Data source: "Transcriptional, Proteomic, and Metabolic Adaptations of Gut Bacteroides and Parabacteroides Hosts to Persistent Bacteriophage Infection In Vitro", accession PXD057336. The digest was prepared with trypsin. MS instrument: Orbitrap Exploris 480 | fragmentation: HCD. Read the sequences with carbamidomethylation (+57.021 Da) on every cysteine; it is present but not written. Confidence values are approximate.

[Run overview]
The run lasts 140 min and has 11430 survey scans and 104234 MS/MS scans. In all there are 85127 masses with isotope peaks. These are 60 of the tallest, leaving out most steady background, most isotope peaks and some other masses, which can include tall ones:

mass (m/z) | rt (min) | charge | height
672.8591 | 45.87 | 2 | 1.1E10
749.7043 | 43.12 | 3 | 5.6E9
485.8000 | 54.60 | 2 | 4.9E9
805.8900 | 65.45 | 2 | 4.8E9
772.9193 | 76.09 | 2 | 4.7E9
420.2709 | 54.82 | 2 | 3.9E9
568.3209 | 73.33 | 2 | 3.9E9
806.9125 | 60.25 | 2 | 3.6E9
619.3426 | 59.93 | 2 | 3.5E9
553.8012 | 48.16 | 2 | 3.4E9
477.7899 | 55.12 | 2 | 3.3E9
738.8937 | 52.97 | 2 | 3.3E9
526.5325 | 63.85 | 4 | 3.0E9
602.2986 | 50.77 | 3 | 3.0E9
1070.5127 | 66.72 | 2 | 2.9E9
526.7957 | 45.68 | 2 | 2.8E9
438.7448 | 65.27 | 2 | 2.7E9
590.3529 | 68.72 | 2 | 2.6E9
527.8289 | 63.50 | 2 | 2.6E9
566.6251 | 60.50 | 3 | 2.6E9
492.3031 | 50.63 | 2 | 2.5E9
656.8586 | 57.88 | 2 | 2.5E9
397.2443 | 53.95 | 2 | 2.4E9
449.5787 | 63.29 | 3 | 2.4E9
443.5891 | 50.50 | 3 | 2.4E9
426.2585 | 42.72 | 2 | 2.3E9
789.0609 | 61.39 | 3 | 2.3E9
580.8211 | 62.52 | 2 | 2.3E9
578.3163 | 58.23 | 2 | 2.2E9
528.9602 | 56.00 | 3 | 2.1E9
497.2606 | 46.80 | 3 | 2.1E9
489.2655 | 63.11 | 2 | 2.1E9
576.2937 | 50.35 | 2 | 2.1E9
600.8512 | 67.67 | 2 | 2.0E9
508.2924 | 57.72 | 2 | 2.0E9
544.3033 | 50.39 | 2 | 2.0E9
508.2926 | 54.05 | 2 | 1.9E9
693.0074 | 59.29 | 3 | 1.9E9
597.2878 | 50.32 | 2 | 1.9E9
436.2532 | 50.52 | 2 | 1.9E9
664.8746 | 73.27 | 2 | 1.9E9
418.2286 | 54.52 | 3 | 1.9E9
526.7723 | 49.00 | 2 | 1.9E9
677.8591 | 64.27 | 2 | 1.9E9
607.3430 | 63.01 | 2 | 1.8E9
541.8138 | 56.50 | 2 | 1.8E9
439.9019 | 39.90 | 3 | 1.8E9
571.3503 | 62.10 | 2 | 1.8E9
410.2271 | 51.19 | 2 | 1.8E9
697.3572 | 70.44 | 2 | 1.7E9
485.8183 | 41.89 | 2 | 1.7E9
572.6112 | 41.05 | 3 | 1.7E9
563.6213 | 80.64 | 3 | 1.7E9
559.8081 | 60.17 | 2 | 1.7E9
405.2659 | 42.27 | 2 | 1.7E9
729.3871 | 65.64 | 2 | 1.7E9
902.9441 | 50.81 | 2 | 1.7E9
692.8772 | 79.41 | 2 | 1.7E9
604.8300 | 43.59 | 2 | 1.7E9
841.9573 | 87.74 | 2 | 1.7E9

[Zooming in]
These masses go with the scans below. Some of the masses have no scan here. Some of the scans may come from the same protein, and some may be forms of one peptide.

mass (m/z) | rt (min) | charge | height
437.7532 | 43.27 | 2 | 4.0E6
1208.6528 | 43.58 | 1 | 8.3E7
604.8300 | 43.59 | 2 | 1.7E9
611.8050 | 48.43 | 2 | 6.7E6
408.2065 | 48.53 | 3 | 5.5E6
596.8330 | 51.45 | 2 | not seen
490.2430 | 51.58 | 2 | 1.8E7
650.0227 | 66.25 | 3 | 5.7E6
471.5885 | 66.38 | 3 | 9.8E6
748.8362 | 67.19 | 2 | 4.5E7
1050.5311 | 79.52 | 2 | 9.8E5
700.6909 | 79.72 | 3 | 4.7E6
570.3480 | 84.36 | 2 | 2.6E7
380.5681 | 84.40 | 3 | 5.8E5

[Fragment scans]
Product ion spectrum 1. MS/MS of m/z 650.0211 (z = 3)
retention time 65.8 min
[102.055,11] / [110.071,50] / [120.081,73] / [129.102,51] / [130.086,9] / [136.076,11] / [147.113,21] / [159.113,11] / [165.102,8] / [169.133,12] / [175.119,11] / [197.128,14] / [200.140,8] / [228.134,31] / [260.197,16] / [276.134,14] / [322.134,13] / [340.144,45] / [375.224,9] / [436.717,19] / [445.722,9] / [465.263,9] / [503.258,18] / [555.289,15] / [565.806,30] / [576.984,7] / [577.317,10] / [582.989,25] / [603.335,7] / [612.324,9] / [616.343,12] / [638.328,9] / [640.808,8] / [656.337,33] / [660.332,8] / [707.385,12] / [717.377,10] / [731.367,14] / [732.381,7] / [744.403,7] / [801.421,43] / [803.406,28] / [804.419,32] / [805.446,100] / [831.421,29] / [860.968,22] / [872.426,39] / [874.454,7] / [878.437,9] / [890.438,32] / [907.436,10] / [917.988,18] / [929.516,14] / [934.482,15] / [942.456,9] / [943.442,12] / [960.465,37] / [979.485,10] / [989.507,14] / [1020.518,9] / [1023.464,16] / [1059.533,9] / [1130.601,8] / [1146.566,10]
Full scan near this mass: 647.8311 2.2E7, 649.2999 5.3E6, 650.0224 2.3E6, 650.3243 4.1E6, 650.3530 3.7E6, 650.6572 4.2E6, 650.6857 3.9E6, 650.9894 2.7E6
Candidates:
1) INLGSIKDKTFADELQR - 0.99
Peak labels:
- 102.055: E immonium
- 120.081: F immonium
- 175.119: y1
- 200.140: a2
- 228.134: b2
- 612.324: y16 3+
- 660.332: y5
- 731.367: y6
- 804.419: y14 2+
- 860.968: y15 2+
- 878.437: y7
- 917.988: y16 2+
- 979.485: y8
Looks chimeric with: RPSVDTFSVENNDLDIK (3+, m/z 650.32): y1 147.113, y2 260.197, y3 375.224, b5 555.289, y5 603.335, b6 656.337, y6 717.377, b7 803.406, y7 831.421, b8 890.438, y8 960.465, b9 989.507, y9 1059.533, y10 1146.566

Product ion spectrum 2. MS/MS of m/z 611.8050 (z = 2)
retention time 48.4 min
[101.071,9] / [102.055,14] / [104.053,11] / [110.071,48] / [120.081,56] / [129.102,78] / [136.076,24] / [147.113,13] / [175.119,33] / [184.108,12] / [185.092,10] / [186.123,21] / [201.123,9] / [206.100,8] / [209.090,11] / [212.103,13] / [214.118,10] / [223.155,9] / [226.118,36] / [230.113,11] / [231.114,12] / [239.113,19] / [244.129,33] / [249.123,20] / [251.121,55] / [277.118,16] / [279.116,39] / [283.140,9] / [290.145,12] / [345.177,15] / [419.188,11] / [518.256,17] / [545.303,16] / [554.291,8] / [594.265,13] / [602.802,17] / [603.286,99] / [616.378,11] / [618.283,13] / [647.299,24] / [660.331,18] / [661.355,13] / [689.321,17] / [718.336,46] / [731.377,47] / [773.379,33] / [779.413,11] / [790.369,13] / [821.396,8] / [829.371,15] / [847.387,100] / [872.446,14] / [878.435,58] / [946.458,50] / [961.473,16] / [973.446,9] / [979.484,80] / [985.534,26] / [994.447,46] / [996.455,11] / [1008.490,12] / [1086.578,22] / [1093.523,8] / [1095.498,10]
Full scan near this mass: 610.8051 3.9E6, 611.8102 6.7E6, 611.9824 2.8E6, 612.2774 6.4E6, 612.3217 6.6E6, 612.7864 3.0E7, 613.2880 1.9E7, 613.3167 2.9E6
Relative to scan 1, this peptide measures about 725.45 Da lighter. Recurring here: that scan's y1, y5, y7 and y8.
Candidates:
1) DKTFADELQR - 0.99
Peak labels:
- 101.071: Q immonium
- 102.055: E immonium
- 120.081: F immonium
- 175.119: y1
- 226.118: b2-H2O
- 244.129: b2
- 345.177: b3
- 545.303: y4
- 554.291: y9 2+
- 602.802: precursor-H2O 2+
- 660.331: y5
- 878.435: y7
- 961.473: y8-H2O
- 979.484: y8
Looks chimeric with: MFVGTAAQEDR (2+, m/z 612.79): b2 279.116, y2 290.145, y3 419.188, y5 618.283, y6 689.321, y7 790.369, y8 847.387, y9 946.458, y10 1093.523

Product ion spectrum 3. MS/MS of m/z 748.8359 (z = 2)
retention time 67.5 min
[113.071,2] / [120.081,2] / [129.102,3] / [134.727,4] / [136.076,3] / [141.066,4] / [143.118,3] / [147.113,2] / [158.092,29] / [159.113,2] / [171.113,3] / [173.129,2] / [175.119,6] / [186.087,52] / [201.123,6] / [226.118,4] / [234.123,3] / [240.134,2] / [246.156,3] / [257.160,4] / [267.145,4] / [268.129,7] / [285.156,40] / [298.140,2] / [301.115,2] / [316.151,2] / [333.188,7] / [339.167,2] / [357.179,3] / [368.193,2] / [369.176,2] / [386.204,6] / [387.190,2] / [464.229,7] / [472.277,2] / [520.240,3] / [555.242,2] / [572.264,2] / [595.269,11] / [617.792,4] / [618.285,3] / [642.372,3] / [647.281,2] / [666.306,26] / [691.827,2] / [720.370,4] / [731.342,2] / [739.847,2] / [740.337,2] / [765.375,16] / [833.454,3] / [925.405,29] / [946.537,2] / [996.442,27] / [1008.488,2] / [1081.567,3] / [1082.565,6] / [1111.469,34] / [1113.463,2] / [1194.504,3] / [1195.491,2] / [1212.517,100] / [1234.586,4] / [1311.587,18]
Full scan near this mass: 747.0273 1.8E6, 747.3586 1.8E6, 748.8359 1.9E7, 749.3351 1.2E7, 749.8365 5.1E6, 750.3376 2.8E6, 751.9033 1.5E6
Candidates:
1) NAVTDACVAMMSAR - 0.99
Peak labels:
- 143.118: AV-CO internal
- 158.092: a2
- 171.113: AV internal
- 173.129: VT-CO internal
- 175.119: y1
- 186.087: b2
- 201.123: VT internal
- 246.156: y2
- 257.160: a3
- 267.145: b3-H2O
- 268.129: b3-NH3
- 285.156: b3
- 298.140: VTD-H2O internal
- 316.151: VTD internal
- 333.188: y3
- 368.193: b4-H2O
- 369.176: b4-NH3
- 386.204: b4
- 387.190: AVTD internal
- 464.229: y4
- 555.242: b6-NH3
- 572.264: b6
- 595.269: y5
- 666.306: y6
- 765.375: y7
- 925.405: y8
- 996.442: y9
- 1111.469: y10
- 1194.504: y11-H2O
- 1195.491: y11-NH3
- 1212.517: y11
- 1311.587: y12

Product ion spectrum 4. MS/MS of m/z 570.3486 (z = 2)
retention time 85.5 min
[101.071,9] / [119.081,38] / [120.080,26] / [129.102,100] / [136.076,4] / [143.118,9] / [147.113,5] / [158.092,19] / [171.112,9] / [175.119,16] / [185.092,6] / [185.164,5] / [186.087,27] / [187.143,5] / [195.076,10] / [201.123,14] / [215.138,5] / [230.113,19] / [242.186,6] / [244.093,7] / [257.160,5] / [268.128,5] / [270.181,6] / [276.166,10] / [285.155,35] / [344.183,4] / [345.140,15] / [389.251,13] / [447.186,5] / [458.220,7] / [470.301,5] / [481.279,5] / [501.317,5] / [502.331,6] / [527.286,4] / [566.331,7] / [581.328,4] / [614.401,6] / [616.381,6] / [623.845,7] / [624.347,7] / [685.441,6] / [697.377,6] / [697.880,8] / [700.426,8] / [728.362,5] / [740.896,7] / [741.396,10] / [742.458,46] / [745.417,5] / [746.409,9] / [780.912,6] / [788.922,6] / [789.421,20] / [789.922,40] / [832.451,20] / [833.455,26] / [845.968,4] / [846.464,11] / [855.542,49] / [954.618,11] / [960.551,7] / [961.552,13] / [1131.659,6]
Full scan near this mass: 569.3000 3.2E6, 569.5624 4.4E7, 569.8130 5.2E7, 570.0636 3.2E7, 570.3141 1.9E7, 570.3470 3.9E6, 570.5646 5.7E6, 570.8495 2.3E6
Candidates:
1) NAVLGALLNVR - 0.99
Peak labels:
- 158.092: a2
- 175.119: y1
- 186.087: b2
- 257.160: a3
- 268.128: b3-NH3
- 270.181: VLG internal
- 285.155: b3
- 501.317: y4
- 614.401: y5
- 685.441: y6
- 742.458: y7
- 855.542: y8
- 954.618: y9
Looks chimeric with: TQDIKLPSFDGLKSENIITR (4+, m/z 569.56): b2 230.113, y2 276.166, b3 345.140, y3 389.251, y5 616.381, y6 745.417, y7 832.451, y8 960.551

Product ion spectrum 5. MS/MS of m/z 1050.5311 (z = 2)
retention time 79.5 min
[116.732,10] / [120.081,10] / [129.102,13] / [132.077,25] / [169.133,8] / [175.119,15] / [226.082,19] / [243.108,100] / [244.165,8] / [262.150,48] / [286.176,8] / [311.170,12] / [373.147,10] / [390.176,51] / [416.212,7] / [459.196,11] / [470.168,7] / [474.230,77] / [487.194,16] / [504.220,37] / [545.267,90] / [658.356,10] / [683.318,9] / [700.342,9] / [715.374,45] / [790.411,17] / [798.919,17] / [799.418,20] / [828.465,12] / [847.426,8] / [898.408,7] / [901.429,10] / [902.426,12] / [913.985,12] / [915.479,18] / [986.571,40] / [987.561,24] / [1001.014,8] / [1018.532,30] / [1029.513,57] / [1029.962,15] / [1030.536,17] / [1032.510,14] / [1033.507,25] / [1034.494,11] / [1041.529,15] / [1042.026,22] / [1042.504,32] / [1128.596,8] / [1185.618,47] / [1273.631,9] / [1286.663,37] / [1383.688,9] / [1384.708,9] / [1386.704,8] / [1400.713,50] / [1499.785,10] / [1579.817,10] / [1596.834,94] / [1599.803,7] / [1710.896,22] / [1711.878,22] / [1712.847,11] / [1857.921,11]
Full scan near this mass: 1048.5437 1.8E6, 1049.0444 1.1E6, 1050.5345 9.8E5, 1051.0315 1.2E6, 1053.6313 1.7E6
Candidates:
1) NQFNPVNTGVNSLGIAPDSR - 0.99
Peak labels:
- 120.081: F immonium
- 175.119: y1
- 226.082: b2-NH3
- 243.108: b2
- 262.150: y2
- 311.170: NPV internal
- 373.147: b3-NH3
- 390.176: b3
- 474.230: y4
- 487.194: b4-NH3
- 504.220: b4
- 545.267: y5
- 658.356: y6
- 683.318: b6-NH3
- 700.342: b6
- 715.374: y7
- 790.411: y16-NH3 2+
- 798.919: y16 2+
- 799.418: y16 2+ 13C
- 828.465: y8
- 847.426: y17-NH3 2+
- 898.408: b8-NH3
- 915.479: y9
- 1041.529: precursor-H2O 2+
- 1042.026: precursor-H2O 2+ 13C
- 1128.596: y11
- 1185.618: y12
- 1286.663: y13
- 1383.688: y14-NH3
- 1400.713: y14
- 1499.785: y15
- 1579.817: y16-NH3
- 1596.834: y16
- 1857.921: y18

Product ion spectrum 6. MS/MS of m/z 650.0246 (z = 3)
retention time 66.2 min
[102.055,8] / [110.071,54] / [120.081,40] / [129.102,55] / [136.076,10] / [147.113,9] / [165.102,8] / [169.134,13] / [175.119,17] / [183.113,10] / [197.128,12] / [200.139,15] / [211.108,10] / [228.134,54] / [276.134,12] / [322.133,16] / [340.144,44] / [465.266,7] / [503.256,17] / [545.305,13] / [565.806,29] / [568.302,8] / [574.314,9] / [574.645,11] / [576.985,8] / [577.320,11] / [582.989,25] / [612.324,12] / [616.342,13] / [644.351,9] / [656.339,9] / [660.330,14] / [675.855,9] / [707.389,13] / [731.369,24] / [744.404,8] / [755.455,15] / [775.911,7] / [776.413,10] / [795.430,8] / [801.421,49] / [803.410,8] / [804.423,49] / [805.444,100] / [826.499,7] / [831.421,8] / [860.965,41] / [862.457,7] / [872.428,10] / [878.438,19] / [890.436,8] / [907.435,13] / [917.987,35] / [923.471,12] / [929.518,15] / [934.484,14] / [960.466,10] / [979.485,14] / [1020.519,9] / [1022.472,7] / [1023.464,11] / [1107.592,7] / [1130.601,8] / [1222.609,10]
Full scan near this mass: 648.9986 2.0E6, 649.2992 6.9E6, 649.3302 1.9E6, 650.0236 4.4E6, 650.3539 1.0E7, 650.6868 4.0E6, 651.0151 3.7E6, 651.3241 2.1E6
The same precursor as scan 1 and at about the same time. Recurring here: that scan's y5, y6, y7, y8, y14 2+, y15 2+, y16 2+ and y16 3+.
Candidates:
1) INLGSIKDKTFADELQR - 0.99
Peak labels:
- 102.055: E immonium
- 120.081: F immonium
- 175.119: y1
- 200.139: a2
- 211.108: b2-NH3
- 228.134: b2
- 545.305: y4
- 574.314: y15 3+
- 574.645: y15 3+ 13C
- 612.324: y16 3+
- 644.351: precursor-NH3 3+
- 660.330: y5
- 675.855: y11 2+
- 731.369: y6
- 775.911: y13 2+
- 776.413: y13 2+ 13C
- 804.423: y14 2+
- 860.965: y15 2+
- 878.438: y7
- 917.987: y16 2+
- 979.485: y8
- 1222.609: y10
Looks chimeric with: AMHPVLEELKGQIGEAAR (3+, m/z 650.35): b3 340.144, y5 503.256, y6 616.342, y7 744.404, y8 801.421, b8 907.435, y9 929.518, b9 1020.519

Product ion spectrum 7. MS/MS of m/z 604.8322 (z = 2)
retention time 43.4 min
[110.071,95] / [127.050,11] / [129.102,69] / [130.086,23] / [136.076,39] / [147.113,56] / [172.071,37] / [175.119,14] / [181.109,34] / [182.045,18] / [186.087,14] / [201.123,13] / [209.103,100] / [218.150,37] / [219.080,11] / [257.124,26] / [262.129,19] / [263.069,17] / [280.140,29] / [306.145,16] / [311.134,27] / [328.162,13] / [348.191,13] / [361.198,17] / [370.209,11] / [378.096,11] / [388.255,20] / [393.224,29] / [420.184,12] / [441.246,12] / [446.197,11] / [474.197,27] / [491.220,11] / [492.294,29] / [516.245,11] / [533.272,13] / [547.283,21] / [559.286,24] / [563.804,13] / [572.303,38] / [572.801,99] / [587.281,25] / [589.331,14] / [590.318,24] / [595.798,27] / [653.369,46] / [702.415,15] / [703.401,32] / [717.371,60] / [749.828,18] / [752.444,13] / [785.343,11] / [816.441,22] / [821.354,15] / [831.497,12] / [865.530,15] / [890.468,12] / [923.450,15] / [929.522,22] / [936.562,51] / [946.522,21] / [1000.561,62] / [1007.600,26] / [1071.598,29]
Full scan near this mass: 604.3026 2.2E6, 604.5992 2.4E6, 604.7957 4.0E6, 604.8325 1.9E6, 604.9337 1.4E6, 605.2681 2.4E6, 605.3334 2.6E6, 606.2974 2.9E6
Candidates:
1) HAALVPM[+15.9949]QVAR - 0.99
Peak labels:
- 110.071: H immonium
- 175.119: y1
- 181.109: a2
- 209.103: b2
- 262.129: b3-H2O
- 280.140: b3
- 393.224: b4
- 492.294: b5
- 653.369: y6-CH4SO
- 717.371: y6
- 752.444: y7-CH4SO
- 816.441: y7
- 865.530: y8-CH4SO
- 929.522: y8
- 936.562: y9-CH4SO
- 1000.561: y9
- 1007.600: y10-CH4SO
- 1071.598: y10

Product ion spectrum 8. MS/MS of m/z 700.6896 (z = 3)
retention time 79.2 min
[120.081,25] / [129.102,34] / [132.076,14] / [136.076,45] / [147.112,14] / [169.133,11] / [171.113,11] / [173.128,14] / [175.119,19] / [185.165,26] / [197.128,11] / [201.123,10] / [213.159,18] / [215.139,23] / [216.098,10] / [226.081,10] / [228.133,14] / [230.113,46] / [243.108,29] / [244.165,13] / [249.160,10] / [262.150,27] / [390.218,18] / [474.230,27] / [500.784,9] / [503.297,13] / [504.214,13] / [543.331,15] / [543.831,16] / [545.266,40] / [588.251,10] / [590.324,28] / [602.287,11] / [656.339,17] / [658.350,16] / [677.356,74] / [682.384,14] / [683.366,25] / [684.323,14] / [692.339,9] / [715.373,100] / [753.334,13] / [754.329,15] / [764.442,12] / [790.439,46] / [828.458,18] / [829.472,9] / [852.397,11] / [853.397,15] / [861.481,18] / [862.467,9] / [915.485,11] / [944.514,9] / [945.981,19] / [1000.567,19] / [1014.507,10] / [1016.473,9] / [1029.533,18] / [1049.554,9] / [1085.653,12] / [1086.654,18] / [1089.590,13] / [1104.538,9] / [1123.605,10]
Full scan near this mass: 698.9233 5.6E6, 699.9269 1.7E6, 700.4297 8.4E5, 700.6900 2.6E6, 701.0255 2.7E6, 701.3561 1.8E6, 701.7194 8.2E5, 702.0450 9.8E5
The same neutral mass as scan 5, in a different charge state and at about the same time. Shared peaks include scan 5's y1, y2, y4, y5, y6, y7, y8 and y9.
Candidates:
1) NQFNPVNTGVNSLGIAPDSR - 0.99
Peak labels:
- 120.081: F immonium
- 175.119: y1
- 226.081: b2-NH3
- 243.108: b2
- 262.150: y2
- 474.230: y4
- 504.214: b4
- 545.266: y5
- 658.350: y6
- 692.339: y14-NH3 2+
- 715.373: y7
- 828.458: y8
- 915.485: y9
- 1029.533: y10
Looks chimeric with: VPLKEM[+15.9949]SSYSTALSSLTGGR (3+, m/z 700.69): b2 197.128, y6 590.324, y7 677.356, y8 790.439, y9 861.481, y11 1049.554

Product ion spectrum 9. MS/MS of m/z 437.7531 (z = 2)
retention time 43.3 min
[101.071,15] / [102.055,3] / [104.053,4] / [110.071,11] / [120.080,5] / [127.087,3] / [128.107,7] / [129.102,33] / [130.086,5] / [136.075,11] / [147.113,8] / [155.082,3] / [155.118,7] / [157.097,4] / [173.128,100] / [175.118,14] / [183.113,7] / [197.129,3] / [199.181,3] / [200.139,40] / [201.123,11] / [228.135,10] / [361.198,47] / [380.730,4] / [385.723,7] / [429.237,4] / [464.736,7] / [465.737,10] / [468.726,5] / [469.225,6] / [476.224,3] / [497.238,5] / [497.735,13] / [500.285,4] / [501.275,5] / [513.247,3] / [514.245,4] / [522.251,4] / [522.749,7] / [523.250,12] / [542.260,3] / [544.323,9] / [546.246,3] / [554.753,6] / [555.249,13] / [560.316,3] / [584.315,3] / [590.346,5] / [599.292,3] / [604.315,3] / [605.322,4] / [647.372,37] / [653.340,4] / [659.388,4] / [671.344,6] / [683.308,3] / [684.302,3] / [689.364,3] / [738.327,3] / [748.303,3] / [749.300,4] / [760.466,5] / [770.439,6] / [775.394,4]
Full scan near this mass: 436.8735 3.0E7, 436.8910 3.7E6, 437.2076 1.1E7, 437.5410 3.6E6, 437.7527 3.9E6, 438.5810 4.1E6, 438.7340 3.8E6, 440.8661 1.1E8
Candidates:
1) NLGSIKDK - 0.80
2) NIGVTDKK - 0.10
Peak labels, assuming the first:
- 129.102: y1-H2O
- 130.086: y1-NH3
- 147.113: y1
- 200.139: a2
- 228.135: b2
- 380.730: y7 2+
- 429.237: precursor-NH3 2+
- 590.346: y5
- 647.372: y6
- 760.466: y7

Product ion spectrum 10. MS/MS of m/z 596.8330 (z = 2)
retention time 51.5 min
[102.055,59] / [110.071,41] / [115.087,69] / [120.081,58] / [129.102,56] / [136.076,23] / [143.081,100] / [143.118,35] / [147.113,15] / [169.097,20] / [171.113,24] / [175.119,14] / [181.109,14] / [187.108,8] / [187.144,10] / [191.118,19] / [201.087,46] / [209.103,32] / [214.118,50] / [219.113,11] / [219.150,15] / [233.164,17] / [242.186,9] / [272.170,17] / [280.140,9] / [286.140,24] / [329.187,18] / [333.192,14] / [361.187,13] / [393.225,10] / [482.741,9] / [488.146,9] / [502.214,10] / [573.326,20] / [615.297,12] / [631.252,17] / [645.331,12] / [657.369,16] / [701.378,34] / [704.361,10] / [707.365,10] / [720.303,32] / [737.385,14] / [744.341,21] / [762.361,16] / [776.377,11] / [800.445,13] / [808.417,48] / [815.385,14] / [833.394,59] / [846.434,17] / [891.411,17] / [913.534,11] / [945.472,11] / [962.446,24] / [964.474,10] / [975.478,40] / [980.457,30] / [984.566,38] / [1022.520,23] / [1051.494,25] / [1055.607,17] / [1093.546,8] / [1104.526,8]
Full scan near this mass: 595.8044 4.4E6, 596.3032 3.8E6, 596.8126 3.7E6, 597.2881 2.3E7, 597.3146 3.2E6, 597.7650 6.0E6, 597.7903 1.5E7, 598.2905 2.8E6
Against scan 7, the neutral mass is about 16.00 Da lighter. The peaks in common include scan 7's b2, b3, b4 and y1. Shifted by that mass: that scan's y6 to 701.378, y7 to 800.445, y8 to 913.534, y9 to 984.566, y10 to 1055.607.
Candidates:
1) HAALVPMQVAR - 0.99
Peak labels:
- 110.071: H immonium
- 175.119: y1
- 181.109: a2
- 209.103: b2
- 280.140: b3
- 393.225: b4
- 701.378: y6
- 800.445: y7
- 913.534: y8
- 984.566: y9
- 1055.607: y10
Looks chimeric with: AAAFIKEDEEA (2+, m/z 597.29): b2 143.081, b3 214.118, b4 361.187, y6 720.303, y7 833.394, b8 846.434, b9 975.478, y8 980.457, y9 1051.494, b10 1104.526

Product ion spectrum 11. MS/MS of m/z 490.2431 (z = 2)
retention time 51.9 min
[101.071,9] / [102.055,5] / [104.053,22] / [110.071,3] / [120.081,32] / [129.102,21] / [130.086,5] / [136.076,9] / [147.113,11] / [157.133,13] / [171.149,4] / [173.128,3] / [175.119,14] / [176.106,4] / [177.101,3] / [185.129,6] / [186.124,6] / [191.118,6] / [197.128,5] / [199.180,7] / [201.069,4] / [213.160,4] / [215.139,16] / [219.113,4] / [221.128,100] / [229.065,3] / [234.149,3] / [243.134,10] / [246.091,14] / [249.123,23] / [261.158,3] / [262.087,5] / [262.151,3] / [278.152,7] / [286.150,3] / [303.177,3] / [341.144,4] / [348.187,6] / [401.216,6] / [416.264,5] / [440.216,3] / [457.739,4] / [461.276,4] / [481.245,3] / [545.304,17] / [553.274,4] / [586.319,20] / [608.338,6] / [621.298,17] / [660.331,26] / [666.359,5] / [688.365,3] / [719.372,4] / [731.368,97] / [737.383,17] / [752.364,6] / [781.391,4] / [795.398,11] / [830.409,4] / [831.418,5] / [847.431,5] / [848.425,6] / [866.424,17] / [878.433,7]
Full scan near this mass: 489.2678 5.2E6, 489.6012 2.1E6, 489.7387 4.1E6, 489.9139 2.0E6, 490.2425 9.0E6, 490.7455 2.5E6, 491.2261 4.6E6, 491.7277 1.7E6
Against scan 2, the neutral mass is about 243.12 Da lighter. The peaks in common include that scan's y1, y4, y5 and y7.
Candidates:
1) TFADELQR - 0.90
Peak labels:
- 101.071: Q immonium
- 102.055: E immonium
- 120.081: F immonium
- 175.119: y1
- 191.118: FA-CO internal
- 215.139: EL-CO internal
- 219.113: FA internal
- 221.128: a2
- 243.134: EL internal
- 249.123: b2
- 286.150: y2-NH3
- 303.177: y2
- 416.264: y3
- 481.245: precursor-H2O 2+
- 545.304: y4
- 660.331: y5
- 731.368: y6
- 878.433: y7

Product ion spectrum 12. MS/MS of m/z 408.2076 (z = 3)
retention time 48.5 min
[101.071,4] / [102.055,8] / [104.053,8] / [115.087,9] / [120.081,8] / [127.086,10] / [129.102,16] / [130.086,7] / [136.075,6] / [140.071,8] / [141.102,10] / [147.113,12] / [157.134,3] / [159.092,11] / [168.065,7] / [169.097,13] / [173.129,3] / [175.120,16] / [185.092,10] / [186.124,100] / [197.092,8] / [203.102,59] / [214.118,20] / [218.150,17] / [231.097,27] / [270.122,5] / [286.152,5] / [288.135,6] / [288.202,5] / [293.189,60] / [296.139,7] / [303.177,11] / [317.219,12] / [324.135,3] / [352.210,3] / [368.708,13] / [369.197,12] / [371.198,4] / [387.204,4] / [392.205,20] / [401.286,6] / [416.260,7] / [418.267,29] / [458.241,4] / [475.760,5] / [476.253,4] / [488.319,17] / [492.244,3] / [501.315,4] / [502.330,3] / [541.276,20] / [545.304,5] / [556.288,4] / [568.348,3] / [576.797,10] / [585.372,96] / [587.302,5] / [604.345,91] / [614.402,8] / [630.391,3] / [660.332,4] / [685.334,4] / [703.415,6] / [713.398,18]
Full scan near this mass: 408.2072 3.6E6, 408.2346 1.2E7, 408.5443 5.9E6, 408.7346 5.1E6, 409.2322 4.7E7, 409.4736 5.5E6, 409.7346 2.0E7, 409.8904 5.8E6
Same neutral mass as scan 2, at another charge and at about the same time. Shared peaks include scan 2's y1, y4 and y5.
Candidates:
1) DKTFADELQR - 0.90
Peak labels:
- 101.071: Q immonium
- 102.055: E immonium
- 120.081: F immonium
- 175.120: y1
- 286.152: y2-NH3
- 303.177: y2
- 416.260: y3
- 492.244: b4
- 545.304: y4
- 660.332: y5

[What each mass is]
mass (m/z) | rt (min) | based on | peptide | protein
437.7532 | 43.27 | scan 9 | NLGSIKDK (uncertain) | Methenyltetrahydrofolate cyclohydrolase (A0A4Q5HLL7), if the peptide is right
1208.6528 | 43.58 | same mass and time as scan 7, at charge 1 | HAALVPM[+15.9949]QVAR | Methenyltetrahydrofolate cyclohydrolase (A0A4Q5HLL7)
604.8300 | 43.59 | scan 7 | HAALVPM[+15.9949]QVAR | Methenyltetrahydrofolate cyclohydrolase (A0A4Q5HLL7)
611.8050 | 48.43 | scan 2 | DKTFADELQR | Methenyltetrahydrofolate cyclohydrolase (A0A4Q5HLL7)
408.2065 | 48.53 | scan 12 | DKTFADELQR | Methenyltetrahydrofolate cyclohydrolase (A0A4Q5HLL7)
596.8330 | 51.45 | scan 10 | HAALVPMQVAR | Methenyltetrahydrofolate cyclohydrolase (A0A4Q5HLL7)
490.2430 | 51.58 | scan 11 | TFADELQR | Methenyltetrahydrofolate cyclohydrolase (A0A4Q5HLL7)
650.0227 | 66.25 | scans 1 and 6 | INLGSIKDKTFADELQR | Methenyltetrahydrofolate cyclohydrolase (A0A4Q5HLL7)
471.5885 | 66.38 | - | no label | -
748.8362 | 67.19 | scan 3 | NAVTDACVAMMSAR | Methenyltetrahydrofolate cyclohydrolase (A0A4Q5HLL7)
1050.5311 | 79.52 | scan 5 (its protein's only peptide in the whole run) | NQFNPVNTGVNSLGIAPDSR | Type IX secretion system protein PorV domain-containing protein (A0AAQ0RR78) (rests on one peptide)
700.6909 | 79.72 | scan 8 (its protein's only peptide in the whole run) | NQFNPVNTGVNSLGIAPDSR | Type IX secretion system protein PorV domain-containing protein (A0AAQ0RR78) (rests on one peptide)
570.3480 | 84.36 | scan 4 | NAVLGALLNVR | Methenyltetrahydrofolate cyclohydrolase (A0A4Q5HLL7)
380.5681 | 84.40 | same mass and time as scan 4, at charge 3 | NAVLGALLNVR | Methenyltetrahydrofolate cyclohydrolase (A0A4Q5HLL7)

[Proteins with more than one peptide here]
- Scans 1, 2, 3, 4, 6, 7, 10, 11 and 12: 6 peptides of Methenyltetrahydrofolate cyclohydrolase (EAJ06_01450, A0A4Q5HLL7, Bacteroides intestinalis). These scans cover residues 113-123 and 142-183 of its 209 residues. Scan 9 may belong here too.